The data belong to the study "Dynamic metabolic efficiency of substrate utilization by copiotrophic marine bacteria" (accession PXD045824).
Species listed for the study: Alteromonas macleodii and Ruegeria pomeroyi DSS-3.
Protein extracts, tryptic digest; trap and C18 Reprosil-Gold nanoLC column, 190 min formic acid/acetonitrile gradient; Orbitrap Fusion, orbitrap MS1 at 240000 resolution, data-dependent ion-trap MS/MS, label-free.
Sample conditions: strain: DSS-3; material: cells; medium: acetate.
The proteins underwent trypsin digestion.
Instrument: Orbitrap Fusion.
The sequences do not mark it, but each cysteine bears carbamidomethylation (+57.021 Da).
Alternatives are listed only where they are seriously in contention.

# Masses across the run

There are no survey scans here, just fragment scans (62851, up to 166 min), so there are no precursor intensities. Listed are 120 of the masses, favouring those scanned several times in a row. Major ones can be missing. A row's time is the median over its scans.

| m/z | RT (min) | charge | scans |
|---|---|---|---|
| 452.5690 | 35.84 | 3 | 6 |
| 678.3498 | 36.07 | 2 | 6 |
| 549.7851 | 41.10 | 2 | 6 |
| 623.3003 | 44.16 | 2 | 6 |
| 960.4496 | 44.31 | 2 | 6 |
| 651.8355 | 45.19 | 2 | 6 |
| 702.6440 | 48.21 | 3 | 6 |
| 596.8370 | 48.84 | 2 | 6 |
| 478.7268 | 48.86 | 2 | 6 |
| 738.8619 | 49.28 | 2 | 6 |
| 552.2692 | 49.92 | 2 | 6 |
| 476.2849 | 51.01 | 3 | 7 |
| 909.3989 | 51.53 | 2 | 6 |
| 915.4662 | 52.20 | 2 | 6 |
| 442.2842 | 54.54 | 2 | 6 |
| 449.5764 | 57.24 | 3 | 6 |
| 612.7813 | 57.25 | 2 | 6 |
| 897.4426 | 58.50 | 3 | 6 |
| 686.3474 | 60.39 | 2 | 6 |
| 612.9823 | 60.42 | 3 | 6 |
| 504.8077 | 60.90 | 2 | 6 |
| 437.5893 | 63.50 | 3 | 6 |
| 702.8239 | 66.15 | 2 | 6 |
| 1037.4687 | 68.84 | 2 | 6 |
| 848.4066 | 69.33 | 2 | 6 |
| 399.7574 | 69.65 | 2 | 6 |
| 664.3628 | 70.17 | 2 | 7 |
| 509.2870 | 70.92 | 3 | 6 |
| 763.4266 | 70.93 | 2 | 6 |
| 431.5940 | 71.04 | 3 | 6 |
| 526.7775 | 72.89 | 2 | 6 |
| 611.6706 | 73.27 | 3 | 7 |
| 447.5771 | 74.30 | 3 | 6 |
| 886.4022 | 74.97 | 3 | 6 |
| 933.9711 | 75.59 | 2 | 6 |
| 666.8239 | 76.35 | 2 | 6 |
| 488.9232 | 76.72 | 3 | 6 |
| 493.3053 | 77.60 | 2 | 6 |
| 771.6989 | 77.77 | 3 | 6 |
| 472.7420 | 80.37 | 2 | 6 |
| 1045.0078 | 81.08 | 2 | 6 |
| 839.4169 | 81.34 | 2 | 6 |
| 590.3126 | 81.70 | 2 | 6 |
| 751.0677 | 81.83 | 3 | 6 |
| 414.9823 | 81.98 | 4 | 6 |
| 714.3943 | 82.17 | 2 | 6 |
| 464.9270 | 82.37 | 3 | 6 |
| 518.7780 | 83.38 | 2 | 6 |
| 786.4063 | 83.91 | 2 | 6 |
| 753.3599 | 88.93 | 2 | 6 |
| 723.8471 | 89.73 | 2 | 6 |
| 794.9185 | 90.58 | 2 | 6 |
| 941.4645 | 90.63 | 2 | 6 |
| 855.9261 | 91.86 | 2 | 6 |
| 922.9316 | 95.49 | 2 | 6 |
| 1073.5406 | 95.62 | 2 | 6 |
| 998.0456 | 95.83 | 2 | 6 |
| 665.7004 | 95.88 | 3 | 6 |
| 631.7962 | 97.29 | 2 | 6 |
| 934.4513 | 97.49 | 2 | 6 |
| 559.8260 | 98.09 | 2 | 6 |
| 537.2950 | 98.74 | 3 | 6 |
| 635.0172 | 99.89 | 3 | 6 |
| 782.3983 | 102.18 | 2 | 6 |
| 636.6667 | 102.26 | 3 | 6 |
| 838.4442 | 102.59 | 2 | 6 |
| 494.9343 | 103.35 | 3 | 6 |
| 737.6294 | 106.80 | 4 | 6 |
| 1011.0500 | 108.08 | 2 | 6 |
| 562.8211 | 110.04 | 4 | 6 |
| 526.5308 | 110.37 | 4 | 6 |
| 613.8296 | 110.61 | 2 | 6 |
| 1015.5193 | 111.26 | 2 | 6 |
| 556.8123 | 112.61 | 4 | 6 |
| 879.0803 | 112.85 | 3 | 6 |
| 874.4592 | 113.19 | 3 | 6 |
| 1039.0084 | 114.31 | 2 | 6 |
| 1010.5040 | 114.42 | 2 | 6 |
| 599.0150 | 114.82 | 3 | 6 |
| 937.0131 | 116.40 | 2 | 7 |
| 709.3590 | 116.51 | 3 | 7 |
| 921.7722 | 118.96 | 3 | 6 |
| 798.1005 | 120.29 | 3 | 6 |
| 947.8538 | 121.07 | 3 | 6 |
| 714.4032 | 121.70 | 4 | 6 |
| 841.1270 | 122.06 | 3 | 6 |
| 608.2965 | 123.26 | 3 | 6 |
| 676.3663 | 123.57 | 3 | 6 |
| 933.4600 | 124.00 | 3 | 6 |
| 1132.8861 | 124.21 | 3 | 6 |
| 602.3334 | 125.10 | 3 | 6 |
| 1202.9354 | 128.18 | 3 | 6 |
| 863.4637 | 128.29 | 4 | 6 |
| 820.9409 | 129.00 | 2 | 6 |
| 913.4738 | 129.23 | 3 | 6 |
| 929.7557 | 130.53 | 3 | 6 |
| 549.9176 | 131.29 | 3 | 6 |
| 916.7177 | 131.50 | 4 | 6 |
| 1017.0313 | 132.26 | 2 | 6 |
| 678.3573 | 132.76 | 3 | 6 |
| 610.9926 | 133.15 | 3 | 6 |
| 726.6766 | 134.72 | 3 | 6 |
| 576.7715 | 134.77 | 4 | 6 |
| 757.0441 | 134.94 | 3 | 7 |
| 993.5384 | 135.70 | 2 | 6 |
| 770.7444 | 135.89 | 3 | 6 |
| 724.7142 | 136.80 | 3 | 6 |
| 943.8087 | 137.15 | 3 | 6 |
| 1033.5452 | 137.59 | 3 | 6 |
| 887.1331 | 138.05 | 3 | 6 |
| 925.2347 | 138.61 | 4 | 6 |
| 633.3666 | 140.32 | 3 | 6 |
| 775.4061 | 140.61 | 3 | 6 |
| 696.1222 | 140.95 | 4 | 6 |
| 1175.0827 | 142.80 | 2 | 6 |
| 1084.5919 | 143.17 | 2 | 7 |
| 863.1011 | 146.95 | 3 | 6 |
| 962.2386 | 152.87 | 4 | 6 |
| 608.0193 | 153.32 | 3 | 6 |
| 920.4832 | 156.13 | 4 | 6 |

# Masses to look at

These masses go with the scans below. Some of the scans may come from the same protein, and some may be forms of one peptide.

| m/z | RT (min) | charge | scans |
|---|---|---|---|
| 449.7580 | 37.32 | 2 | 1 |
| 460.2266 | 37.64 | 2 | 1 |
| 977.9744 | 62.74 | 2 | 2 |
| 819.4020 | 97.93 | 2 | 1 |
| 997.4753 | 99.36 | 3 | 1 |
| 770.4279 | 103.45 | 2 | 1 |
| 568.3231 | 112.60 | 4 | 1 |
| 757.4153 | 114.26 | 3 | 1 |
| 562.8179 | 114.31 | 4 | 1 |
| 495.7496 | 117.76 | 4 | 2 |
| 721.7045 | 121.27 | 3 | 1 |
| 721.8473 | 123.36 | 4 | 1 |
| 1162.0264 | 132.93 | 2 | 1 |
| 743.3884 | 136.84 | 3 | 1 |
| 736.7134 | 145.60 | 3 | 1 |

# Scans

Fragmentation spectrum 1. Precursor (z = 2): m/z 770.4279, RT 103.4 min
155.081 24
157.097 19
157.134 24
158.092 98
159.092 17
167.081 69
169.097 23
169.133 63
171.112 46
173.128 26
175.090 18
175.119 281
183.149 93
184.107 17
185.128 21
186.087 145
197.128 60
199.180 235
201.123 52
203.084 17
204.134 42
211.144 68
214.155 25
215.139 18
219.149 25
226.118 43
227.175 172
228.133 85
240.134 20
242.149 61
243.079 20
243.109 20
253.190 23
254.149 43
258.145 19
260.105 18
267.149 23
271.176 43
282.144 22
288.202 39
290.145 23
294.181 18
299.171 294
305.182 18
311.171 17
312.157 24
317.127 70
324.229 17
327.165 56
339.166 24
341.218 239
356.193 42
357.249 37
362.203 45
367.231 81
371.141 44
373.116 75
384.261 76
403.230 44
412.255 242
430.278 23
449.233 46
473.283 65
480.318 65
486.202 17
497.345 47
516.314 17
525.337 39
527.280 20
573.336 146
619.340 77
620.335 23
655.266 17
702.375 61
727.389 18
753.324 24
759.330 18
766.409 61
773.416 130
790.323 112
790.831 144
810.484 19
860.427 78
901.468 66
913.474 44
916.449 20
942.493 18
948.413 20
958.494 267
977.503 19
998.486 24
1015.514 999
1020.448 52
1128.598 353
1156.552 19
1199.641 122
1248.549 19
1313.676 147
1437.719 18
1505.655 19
Proposed peptides:
  LLNALGGQAEGLLDR, 0.99
Assignments: y1 = 175.12, y2 = 290.15, y3 = 403.23, y4 = 516.31, y5 = 573.34, y6 = 702.38, y7 = 773.42, y8 = 901.47, y9 = 958.49, y10 = 1015.51, y11 = 1128.60, y12 = 1199.64, y13 = 1313.68, b2 = 227.18, b3 = 341.22, b4 = 412.26, b5 = 525.34, y1-NH3 = 158.09, y10-NH3 = 998.49, a2 = 199.18, a4 = 384.26, a5 = 497.35, int AL-CO = 157.13, int LG = 171.11, int AL = 185.13, int NA = 186.09, int LN = 228.13, int ALG = 242.15, int GGQ = 243.11, int LNA = 299.17, int NALG = 356.19

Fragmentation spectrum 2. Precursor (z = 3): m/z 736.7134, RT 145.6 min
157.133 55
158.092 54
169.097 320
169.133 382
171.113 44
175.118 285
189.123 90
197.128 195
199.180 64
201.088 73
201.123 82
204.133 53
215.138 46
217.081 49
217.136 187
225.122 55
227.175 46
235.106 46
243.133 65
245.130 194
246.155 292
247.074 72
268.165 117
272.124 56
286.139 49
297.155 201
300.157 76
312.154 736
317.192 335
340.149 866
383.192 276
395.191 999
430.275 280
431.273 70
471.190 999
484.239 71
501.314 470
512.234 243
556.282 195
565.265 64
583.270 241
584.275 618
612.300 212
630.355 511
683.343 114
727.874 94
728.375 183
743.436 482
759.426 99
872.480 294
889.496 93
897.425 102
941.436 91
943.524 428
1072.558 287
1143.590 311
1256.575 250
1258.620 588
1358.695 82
Proposed peptides:
  [-17.0265]-QDIMIVAPVDAEAELEALAAR, 0.99
Assignments: y1 = 175.12, y2 = 246.16, y3 = 317.19, y4 = 430.28, y5 = 501.31, y6 = 630.36, y7 = 743.44, y8 = 872.48, y9 = 943.52, y10 = 1072.56, y11 = 1143.59, y12 = 1258.62, y14^2+ = 727.87, b3 = 340.15, b4 = 471.19, b5 = 584.28, b6 = 683.34, y1-NH3 = 158.09, a3 = 312.15, a5 = 556.28, int AP = 169.10, int PV-CO = 169.13, int VA = 171.11, int PV = 197.13, int AE = 201.09, int EL-CO = 215.14, int IM-CO = 217.14, int EL-H2O = 225.12, int EL = 243.13, int IM = 245.13, int VAP = 268.17, int AEA = 272.12, int VDA = 286.14, int APVD = 383.19, int PVDAE = 512.23, int PVDAEA = 583.27
Looks chimeric with: LSDPAQLDGLMDLAAYTDMIG (3+, m/z 737.35): y2 = 189.12, b2 = 201.12, b5 = 484.24, b6 = 612.30, b9 = 897.43, b12 = 1256.58

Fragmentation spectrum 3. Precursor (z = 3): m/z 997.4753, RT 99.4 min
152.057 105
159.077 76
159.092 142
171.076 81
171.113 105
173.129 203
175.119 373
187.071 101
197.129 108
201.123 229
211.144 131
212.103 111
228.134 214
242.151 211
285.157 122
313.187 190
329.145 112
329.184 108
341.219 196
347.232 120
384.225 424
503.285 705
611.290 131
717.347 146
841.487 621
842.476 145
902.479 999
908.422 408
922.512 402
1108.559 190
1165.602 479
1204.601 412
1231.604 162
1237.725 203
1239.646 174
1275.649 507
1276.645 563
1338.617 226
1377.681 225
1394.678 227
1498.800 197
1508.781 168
Proposed peptides: not identified

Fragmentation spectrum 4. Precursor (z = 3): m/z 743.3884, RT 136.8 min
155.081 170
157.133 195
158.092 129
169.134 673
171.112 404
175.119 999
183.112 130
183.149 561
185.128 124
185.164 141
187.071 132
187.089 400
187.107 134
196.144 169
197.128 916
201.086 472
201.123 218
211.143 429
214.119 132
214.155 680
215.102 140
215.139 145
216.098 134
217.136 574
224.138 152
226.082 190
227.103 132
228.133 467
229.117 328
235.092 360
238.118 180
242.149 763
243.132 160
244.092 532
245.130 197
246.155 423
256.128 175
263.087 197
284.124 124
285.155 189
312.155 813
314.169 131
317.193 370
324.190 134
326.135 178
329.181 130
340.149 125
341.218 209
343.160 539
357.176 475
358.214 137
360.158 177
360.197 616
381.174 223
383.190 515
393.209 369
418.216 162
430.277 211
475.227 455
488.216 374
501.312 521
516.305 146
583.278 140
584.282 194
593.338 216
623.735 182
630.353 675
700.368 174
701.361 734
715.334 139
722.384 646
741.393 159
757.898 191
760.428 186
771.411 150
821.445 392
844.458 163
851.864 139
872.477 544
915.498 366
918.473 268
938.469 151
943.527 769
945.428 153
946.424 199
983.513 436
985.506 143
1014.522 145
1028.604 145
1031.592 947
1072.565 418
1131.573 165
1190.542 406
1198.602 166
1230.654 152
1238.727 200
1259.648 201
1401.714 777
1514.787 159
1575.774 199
Proposed peptides:
  QDIMIVAPVDAEAELEALAAR as its M+3 isotope, 0.99
Assignments: y1 = 175.12, y2 = 246.16, y3 = 317.19, y4 = 430.28, y5 = 501.31, y6 = 630.35, y8 = 872.48, y9 = 943.53, y10 = 1072.57, b2 = 244.09, b3 = 357.18, b4 = 488.22, b6 = 700.37, b7 = 771.41, y1-NH3 = 158.09, b2-H2O = 226.08, b3-NH3 = 340.15, a2 = 216.10, a3 = 329.18, int PVD = 312.16, int AEL = 314.17, int IMI = 358.21, int DIM = 360.16, int APVD = 383.19

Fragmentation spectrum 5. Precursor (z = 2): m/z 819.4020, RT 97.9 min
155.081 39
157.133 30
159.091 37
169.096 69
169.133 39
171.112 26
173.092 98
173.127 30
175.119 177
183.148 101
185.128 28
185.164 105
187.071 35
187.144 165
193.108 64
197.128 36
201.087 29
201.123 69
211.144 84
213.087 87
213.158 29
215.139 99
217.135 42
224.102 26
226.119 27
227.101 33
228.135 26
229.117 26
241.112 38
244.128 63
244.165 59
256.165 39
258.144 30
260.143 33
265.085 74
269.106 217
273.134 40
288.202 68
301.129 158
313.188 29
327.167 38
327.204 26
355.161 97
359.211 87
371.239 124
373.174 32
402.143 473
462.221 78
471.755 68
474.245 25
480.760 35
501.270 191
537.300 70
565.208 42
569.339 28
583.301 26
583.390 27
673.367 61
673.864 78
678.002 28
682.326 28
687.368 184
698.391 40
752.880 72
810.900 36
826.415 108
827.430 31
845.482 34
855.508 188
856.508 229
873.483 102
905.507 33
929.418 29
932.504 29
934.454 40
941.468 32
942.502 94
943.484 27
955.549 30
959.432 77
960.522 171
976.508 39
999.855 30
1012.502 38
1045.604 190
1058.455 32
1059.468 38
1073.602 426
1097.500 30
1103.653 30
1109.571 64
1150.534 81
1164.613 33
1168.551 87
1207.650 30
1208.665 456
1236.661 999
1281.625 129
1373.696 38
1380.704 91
Proposed peptides:
  TLRPIYESLYHMD, 0.99
Assignments: y2 = 265.09, y3 = 402.14, y4 = 565.21, b2 = 215.14, b3 = 371.24, b7 = 873.48, b8 = 960.52, b8^2+ = 480.76, b9 = 1073.60, b9^2+ = 537.30, b10 = 1236.66, b11^2+ = 687.37, b12^2+ = 752.88, b2-H2O = 197.13, b8-H2O = 942.50, b8-NH3 = 943.48, b8-H2O^2+ = 471.76, a2 = 187.14, a7 = 845.48, a9 = 1045.60, a10 = 1208.67, precursor-NH3^2+ = 810.90

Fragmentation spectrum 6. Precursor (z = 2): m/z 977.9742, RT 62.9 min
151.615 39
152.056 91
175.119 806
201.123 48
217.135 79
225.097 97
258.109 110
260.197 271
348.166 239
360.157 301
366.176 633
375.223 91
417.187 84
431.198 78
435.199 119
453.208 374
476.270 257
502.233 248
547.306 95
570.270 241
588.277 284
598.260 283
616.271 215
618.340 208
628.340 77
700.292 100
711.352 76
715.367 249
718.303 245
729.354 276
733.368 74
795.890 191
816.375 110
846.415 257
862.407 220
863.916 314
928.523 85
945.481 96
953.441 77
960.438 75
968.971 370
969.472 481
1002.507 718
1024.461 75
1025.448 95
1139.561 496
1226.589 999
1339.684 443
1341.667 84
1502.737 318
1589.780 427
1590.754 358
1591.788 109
Proposed peptides:
  EVHSYISHGVMSGPAVER, 0.99
Assignments: y1 = 175.12, y6 = 628.34, y7 = 715.37, y8 = 846.42, y9 = 945.48, y10 = 1002.51, y11 = 1139.56, y12 = 1226.59, y13 = 1339.68, y14 = 1502.74, y15 = 1589.78, y16^2+ = 863.92, b3 = 366.18, b4 = 453.21, b5 = 616.27, b6 = 729.35, b8 = 953.44, b3-H2O = 348.17, b4-H2O = 435.20, b5-H2O = 598.26, b6-H2O = 711.35, a2 = 201.12, a5 = 588.28, precursor-H2O^2+ = 968.97, int HS = 225.10, precursor-H2O^2+ iso1 = 969.47

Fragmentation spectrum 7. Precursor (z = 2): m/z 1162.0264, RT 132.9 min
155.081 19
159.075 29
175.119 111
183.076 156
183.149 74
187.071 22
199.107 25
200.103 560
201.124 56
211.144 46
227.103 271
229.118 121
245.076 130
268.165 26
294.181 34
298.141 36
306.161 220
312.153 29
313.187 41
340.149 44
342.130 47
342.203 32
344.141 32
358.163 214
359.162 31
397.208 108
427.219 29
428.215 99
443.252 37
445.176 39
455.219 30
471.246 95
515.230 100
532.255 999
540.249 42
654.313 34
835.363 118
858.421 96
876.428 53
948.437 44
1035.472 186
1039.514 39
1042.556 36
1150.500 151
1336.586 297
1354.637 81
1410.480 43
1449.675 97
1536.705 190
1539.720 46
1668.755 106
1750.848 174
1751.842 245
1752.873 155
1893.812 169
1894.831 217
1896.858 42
Proposed peptides: no peptide assigned

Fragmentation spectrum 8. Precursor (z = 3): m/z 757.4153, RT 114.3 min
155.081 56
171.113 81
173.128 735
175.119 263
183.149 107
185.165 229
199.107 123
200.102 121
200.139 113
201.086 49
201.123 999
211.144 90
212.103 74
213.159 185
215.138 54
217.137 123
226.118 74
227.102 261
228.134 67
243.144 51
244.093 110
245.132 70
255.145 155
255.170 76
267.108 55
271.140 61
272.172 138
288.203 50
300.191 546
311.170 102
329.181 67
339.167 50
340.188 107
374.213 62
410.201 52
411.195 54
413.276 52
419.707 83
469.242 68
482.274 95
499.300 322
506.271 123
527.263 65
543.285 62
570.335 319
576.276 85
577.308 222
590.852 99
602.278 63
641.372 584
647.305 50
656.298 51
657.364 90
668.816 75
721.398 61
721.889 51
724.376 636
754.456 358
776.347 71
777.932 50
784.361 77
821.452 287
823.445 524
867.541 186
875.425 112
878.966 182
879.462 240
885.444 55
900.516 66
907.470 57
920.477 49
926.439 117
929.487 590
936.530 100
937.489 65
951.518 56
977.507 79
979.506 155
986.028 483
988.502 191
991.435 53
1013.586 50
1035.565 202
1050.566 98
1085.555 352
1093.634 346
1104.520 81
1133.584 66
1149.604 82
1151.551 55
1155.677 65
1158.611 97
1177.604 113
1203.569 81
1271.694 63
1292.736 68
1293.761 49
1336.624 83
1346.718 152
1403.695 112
Proposed peptides: not identified

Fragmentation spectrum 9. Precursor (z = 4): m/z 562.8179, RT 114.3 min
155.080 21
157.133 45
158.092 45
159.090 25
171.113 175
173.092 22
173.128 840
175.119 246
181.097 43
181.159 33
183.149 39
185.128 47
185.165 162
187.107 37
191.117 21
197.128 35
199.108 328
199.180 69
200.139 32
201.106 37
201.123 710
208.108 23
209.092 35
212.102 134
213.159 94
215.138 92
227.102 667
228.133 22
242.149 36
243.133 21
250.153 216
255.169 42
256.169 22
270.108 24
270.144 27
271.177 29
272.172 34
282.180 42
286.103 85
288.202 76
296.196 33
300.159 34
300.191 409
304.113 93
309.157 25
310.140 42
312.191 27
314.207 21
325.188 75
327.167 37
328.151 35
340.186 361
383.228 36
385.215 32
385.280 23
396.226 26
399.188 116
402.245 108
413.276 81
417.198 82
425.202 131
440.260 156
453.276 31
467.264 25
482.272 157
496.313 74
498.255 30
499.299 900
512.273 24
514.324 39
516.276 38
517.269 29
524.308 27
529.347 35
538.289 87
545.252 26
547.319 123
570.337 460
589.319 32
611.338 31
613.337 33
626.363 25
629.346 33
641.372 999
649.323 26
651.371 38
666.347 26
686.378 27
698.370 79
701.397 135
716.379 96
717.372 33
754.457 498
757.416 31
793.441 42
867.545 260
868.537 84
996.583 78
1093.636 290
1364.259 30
Proposed peptides:
  SLVITDSIQPTPEILAAPNIR, 0.99
Assignments: y1 = 175.12, y2 = 288.20, y3 = 402.25, y4 = 499.30, y4^2+ = 250.15, y5 = 570.34, y6 = 641.37, y7 = 754.46, y8 = 867.55, y9 = 996.58, y10 = 1093.64, y10^2+ = 547.32, b2 = 201.12, b3 = 300.19, b4 = 413.28, b5 = 514.32, b6 = 629.35, b7 = 716.38, y1-NH3 = 158.09, y2-NH3 = 271.18, y3-NH3 = 385.22, y4-NH3 = 482.27, y13-H2O^2+ = 701.40, b3-H2O = 282.18, b5-H2O = 496.31, b6-H2O = 611.34, b7-H2O = 698.37, a2 = 173.13, a4 = 385.28, int LA-CO = 157.13, int PT-CO = 171.11, int PT-H2O = 181.10, int LA = 185.13, int LV-CO = 185.17, int IT-H2O = 197.13, int PT = 199.11, int NI-CO = 200.14, int PE-H2O = 209.09, int PN = 212.10, int LV = 213.16, int IT = 215.14, int PE = 227.10, int NI = 228.13, int IQ = 242.15, int EI = 243.13, int TDS-H2O = 286.10, int VIT-H2O = 296.20, int TDS = 304.11, int QPT-H2O = 309.16, int TPE-H2O = 310.14, int VIT = 314.21, int PNI = 325.19, int QPT = 327.17, int TPE = 328.15, int PEI = 340.19, int APNI = 396.23, int ITDS = 417.20, int PTPE = 425.20, int PEILA = 524.31, int PTPEI = 538.29, int PTPEIL = 651.37

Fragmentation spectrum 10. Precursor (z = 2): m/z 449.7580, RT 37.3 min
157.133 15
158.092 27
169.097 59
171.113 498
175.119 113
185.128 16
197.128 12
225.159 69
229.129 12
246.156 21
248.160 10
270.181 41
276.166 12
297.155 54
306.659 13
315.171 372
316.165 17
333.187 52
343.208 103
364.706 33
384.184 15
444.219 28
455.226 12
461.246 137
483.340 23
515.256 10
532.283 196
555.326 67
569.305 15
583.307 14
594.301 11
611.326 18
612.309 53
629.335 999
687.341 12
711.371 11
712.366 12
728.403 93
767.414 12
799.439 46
Proposed peptides:
  VAVPAQSAR, 0.99
Assignments: y1 = 175.12, y2 = 246.16, y3 = 333.19, y4 = 461.25, y5 = 532.28, y6 = 629.34, y6^2+ = 315.17, y7 = 728.40, y7^2+ = 364.71, y8 = 799.44, b2 = 171.11, b3 = 270.18, y1-NH3 = 158.09, y2-NH3 = 229.13, y4-NH3 = 444.22, y5-NH3 = 515.26, y6-H2O = 611.33, y6-NH3 = 612.31, y6-NH3^2+ = 306.66, y7-NH3 = 711.37, int PA = 169.10, int VP = 197.13, int PAQ = 297.16, int PAQS = 384.18, int PAQSA = 455.23

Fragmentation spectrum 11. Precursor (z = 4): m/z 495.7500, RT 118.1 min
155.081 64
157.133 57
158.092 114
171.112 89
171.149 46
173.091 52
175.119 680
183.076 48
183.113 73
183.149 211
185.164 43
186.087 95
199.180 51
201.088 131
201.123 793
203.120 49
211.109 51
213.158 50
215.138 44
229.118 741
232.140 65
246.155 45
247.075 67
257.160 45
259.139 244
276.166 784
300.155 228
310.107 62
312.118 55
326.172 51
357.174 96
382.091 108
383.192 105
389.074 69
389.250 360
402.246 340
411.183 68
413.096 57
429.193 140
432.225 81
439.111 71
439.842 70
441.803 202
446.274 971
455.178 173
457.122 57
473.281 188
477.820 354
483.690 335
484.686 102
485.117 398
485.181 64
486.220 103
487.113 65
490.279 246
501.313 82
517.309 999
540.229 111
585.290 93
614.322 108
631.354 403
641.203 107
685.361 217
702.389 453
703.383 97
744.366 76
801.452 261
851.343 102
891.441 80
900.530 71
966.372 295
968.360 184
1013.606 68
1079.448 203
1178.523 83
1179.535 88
Proposed peptides: none found

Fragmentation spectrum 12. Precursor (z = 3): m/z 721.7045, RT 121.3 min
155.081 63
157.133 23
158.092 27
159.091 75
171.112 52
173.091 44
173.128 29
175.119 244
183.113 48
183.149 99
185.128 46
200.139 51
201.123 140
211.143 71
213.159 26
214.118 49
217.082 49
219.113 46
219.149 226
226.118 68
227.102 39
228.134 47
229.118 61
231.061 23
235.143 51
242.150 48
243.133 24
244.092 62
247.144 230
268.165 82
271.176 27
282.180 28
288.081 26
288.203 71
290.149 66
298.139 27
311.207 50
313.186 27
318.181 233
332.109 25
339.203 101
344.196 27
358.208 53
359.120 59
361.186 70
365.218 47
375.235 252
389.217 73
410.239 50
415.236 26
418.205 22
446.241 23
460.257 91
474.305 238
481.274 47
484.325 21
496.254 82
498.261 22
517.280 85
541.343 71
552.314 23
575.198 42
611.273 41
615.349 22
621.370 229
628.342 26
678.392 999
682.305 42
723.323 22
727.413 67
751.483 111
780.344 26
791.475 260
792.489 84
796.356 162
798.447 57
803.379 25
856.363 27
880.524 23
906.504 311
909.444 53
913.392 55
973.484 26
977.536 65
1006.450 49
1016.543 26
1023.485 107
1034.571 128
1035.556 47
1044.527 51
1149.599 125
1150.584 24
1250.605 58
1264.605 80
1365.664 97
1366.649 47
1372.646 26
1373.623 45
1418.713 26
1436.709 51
Proposed peptides:
  VFAAAGPLATDDGADLGFVSLR, 0.99
Assignments: y1 = 175.12, y2 = 288.20, y3 = 375.24, y4 = 474.31, y5 = 621.37, y6 = 678.39, y7 = 791.48, y8 = 906.50, y9 = 977.54, y10 = 1034.57, y11 = 1149.60, y12 = 1264.61, y13 = 1365.66, y14 = 1436.71, b2 = 247.14, b3 = 318.18, b4 = 389.22, b5 = 460.26, b6 = 517.28, b8 = 727.41, b9 = 798.45, b15 = 1372.65, y1-NH3 = 158.09, y2-NH3 = 271.18, y3-NH3 = 358.21, y10-H2O = 1016.54, a2 = 219.15, int GP = 155.08, int LG = 171.11, int AT = 173.09, int SL-CO = 173.13, int SL-H2O = 183.11, int PL-CO = 183.15, int SL = 201.12, int PL = 211.14, int AAA = 214.12, int TD = 217.08, int FA = 219.11, int AGP = 226.12, int DL = 229.12, int DD = 231.06, int DGA = 244.09, int GPL = 268.17, int PLA = 282.18, int DDG = 288.08, int FAA = 290.15, int TDD = 332.11, int AGPL = 339.20, int DDGA = 359.12, int FAAA = 361.19
Looks chimeric with: IAFQMDPIGAVNINADSSFR (3+, m/z 722.69): b2 = 185.13, y4 = 496.25, y7 = 796.36, b7 = 803.38, y8 = 909.44, b9 = 973.48, y9 = 1023.49, y12 = 1250.61

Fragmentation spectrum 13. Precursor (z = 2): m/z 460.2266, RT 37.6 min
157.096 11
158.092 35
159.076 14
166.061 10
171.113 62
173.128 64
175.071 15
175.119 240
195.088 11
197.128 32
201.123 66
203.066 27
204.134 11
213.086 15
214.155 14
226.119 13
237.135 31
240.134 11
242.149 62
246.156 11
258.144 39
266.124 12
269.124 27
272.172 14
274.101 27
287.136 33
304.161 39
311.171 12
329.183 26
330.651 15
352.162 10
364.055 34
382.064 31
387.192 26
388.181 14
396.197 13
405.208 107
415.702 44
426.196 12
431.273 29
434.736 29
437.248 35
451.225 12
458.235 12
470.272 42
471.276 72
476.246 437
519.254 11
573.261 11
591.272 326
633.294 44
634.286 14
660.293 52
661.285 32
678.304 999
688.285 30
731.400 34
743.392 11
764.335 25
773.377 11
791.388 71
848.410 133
Proposed peptides:
  AGLSDATER, 0.99
Assignments: y1 = 175.12, y2 = 304.16, y3 = 405.21, y4 = 476.25, y5 = 591.27, y6 = 678.30, y7 = 791.39, y7^2+ = 396.20, y8 = 848.41, b3 = 242.15, b4 = 329.18, y1-NH3 = 158.09, y2-NH3 = 287.14, y3-NH3 = 388.18, y4-H2O = 458.24, y5-H2O = 573.26, y6-H2O = 660.29, y6-H2O^2+ = 330.65, y7-H2O = 773.38, y8-H2O^2+ = 415.70, b4-H2O = 311.17, b5-H2O = 426.20, a3 = 214.16, precursor-H2O^2+ = 451.23, int GL = 171.11, int LS-CO = 173.13, int SD-CO = 175.07, int LS = 201.12, int SD = 203.07, int GLS-H2O = 240.13, int GLS = 258.14, int SDA = 274.10

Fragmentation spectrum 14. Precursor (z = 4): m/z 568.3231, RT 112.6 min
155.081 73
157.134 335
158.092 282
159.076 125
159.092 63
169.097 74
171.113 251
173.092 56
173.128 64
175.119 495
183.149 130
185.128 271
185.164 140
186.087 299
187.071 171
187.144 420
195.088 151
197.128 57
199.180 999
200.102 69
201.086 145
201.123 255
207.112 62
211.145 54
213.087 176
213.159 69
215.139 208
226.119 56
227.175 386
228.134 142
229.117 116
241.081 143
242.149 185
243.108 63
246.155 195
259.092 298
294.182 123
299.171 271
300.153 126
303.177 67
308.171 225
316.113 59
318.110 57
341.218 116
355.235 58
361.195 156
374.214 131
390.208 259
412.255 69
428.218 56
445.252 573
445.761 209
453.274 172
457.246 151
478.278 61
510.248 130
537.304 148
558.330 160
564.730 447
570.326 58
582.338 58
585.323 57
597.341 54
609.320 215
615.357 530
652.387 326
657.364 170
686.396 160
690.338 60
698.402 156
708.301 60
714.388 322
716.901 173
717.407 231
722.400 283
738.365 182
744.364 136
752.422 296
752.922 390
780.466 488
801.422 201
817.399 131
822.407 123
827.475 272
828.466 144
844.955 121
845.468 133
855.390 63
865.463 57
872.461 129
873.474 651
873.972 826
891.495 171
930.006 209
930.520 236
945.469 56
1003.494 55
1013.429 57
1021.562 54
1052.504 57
Against scan 1, this peptide measures about 730.42 Da heavier. Recurring here: that scan's b2, b3, b4 and y1.
Proposed peptides:
  LLNALGGQAEGLLDRLPHQVR, 0.99
Assignments: y1 = 175.12, y7^2+ = 453.27, y11^2+ = 652.39, y12^2+ = 716.90, y13^2+ = 752.42, y15^2+ = 844.96, y16^2+ = 873.47, y17^2+ = 930.01, b2 = 227.18, b3 = 341.22, b4 = 412.26, y1-NH3 = 158.09, y9-H2O^2+ = 558.33, y10-NH3^2+ = 615.36, a2 = 199.18, int LGG = 228.13, int ALG = 242.15, int GGQ = 243.11, int LNA = 299.17, int EGL = 300.15, y12^2+ iso1 = 717.41, y13^2+ iso1 = 752.92, y16^2+ iso1 = 873.97
Looks chimeric with: LALTDLAMADAGIAQAR (3+, m/z 567.64): b2 = 185.13, y2 = 246.16, y3 = 374.21, y4 = 445.25, y7 = 686.40, y8 = 801.42, y9 = 872.46, y10 = 1003.49

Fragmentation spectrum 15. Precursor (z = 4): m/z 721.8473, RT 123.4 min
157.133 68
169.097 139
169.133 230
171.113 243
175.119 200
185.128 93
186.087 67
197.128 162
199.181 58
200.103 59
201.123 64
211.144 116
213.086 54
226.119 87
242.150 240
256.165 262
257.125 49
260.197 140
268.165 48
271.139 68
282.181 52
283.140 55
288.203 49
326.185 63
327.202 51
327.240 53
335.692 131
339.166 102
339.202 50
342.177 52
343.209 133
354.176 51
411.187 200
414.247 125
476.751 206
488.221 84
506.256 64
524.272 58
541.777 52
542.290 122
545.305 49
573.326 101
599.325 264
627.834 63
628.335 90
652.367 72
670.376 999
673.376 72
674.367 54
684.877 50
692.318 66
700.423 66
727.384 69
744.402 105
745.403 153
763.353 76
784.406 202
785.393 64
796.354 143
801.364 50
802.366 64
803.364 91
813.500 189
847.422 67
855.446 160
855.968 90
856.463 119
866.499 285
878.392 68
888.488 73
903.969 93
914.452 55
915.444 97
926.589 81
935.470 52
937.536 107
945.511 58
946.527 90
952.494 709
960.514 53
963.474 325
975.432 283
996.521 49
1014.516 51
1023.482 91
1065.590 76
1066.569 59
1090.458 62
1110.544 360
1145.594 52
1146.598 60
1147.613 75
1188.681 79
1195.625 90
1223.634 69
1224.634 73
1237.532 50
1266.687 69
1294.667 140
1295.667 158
Proposed peptides: not identified

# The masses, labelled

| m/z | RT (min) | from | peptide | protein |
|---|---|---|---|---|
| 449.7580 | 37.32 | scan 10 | VAVPAQSAR | Protein EcsC (Q5LNZ8) |
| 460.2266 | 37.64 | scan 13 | AGLSDATER | Protein EcsC (Q5LNZ8) |
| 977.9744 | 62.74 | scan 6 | EVHSYISHGVMSGPAVER | prs |
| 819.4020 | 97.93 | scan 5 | TLRPIYESLYHMD | prs |
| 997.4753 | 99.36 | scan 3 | unknown | - |
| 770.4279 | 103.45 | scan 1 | LLNALGGQAEGLLDR | Protein EcsC (Q5LNZ8) |
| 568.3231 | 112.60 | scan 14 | LLNALGGQAEGLLDRLPHQVR | Protein EcsC (Q5LNZ8) |
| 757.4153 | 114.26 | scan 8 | unknown | - |
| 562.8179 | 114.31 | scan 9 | SLVITDSIQPTPEILAAPNIR | prs |
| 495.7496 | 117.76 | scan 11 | unknown | - |
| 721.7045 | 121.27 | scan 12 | VFAAAGPLATDDGADLGFVSLR | Protein EcsC (Q5LNZ8) |
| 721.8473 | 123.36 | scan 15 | unknown | - |
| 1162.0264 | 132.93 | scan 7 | unknown | - |
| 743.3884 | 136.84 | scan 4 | QDIMIVAPVDAEAELEALAAR as its M+3 isotope | Protein EcsC (Q5LNZ8) |
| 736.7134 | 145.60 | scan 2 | [-17.0265]-QDIMIVAPVDAEAELEALAAR | Protein EcsC (Q5LNZ8) |

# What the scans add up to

- Scans 1, 2, 4, 10, 12, 13 and 14: 6 peptides of Protein EcsC (SPO3054, Q5LNZ8). These scans cover residues 2-22, 33-62, 76-84 and 143-164 of its 253 residues.
- Scans 5, 6 and 9: 3 peptides of Ribose-phosphate pyrophosphokinase (prs, Q5LNP4). These scans cover residues 253-270, 278-298 and 327-339 of its 339 residues.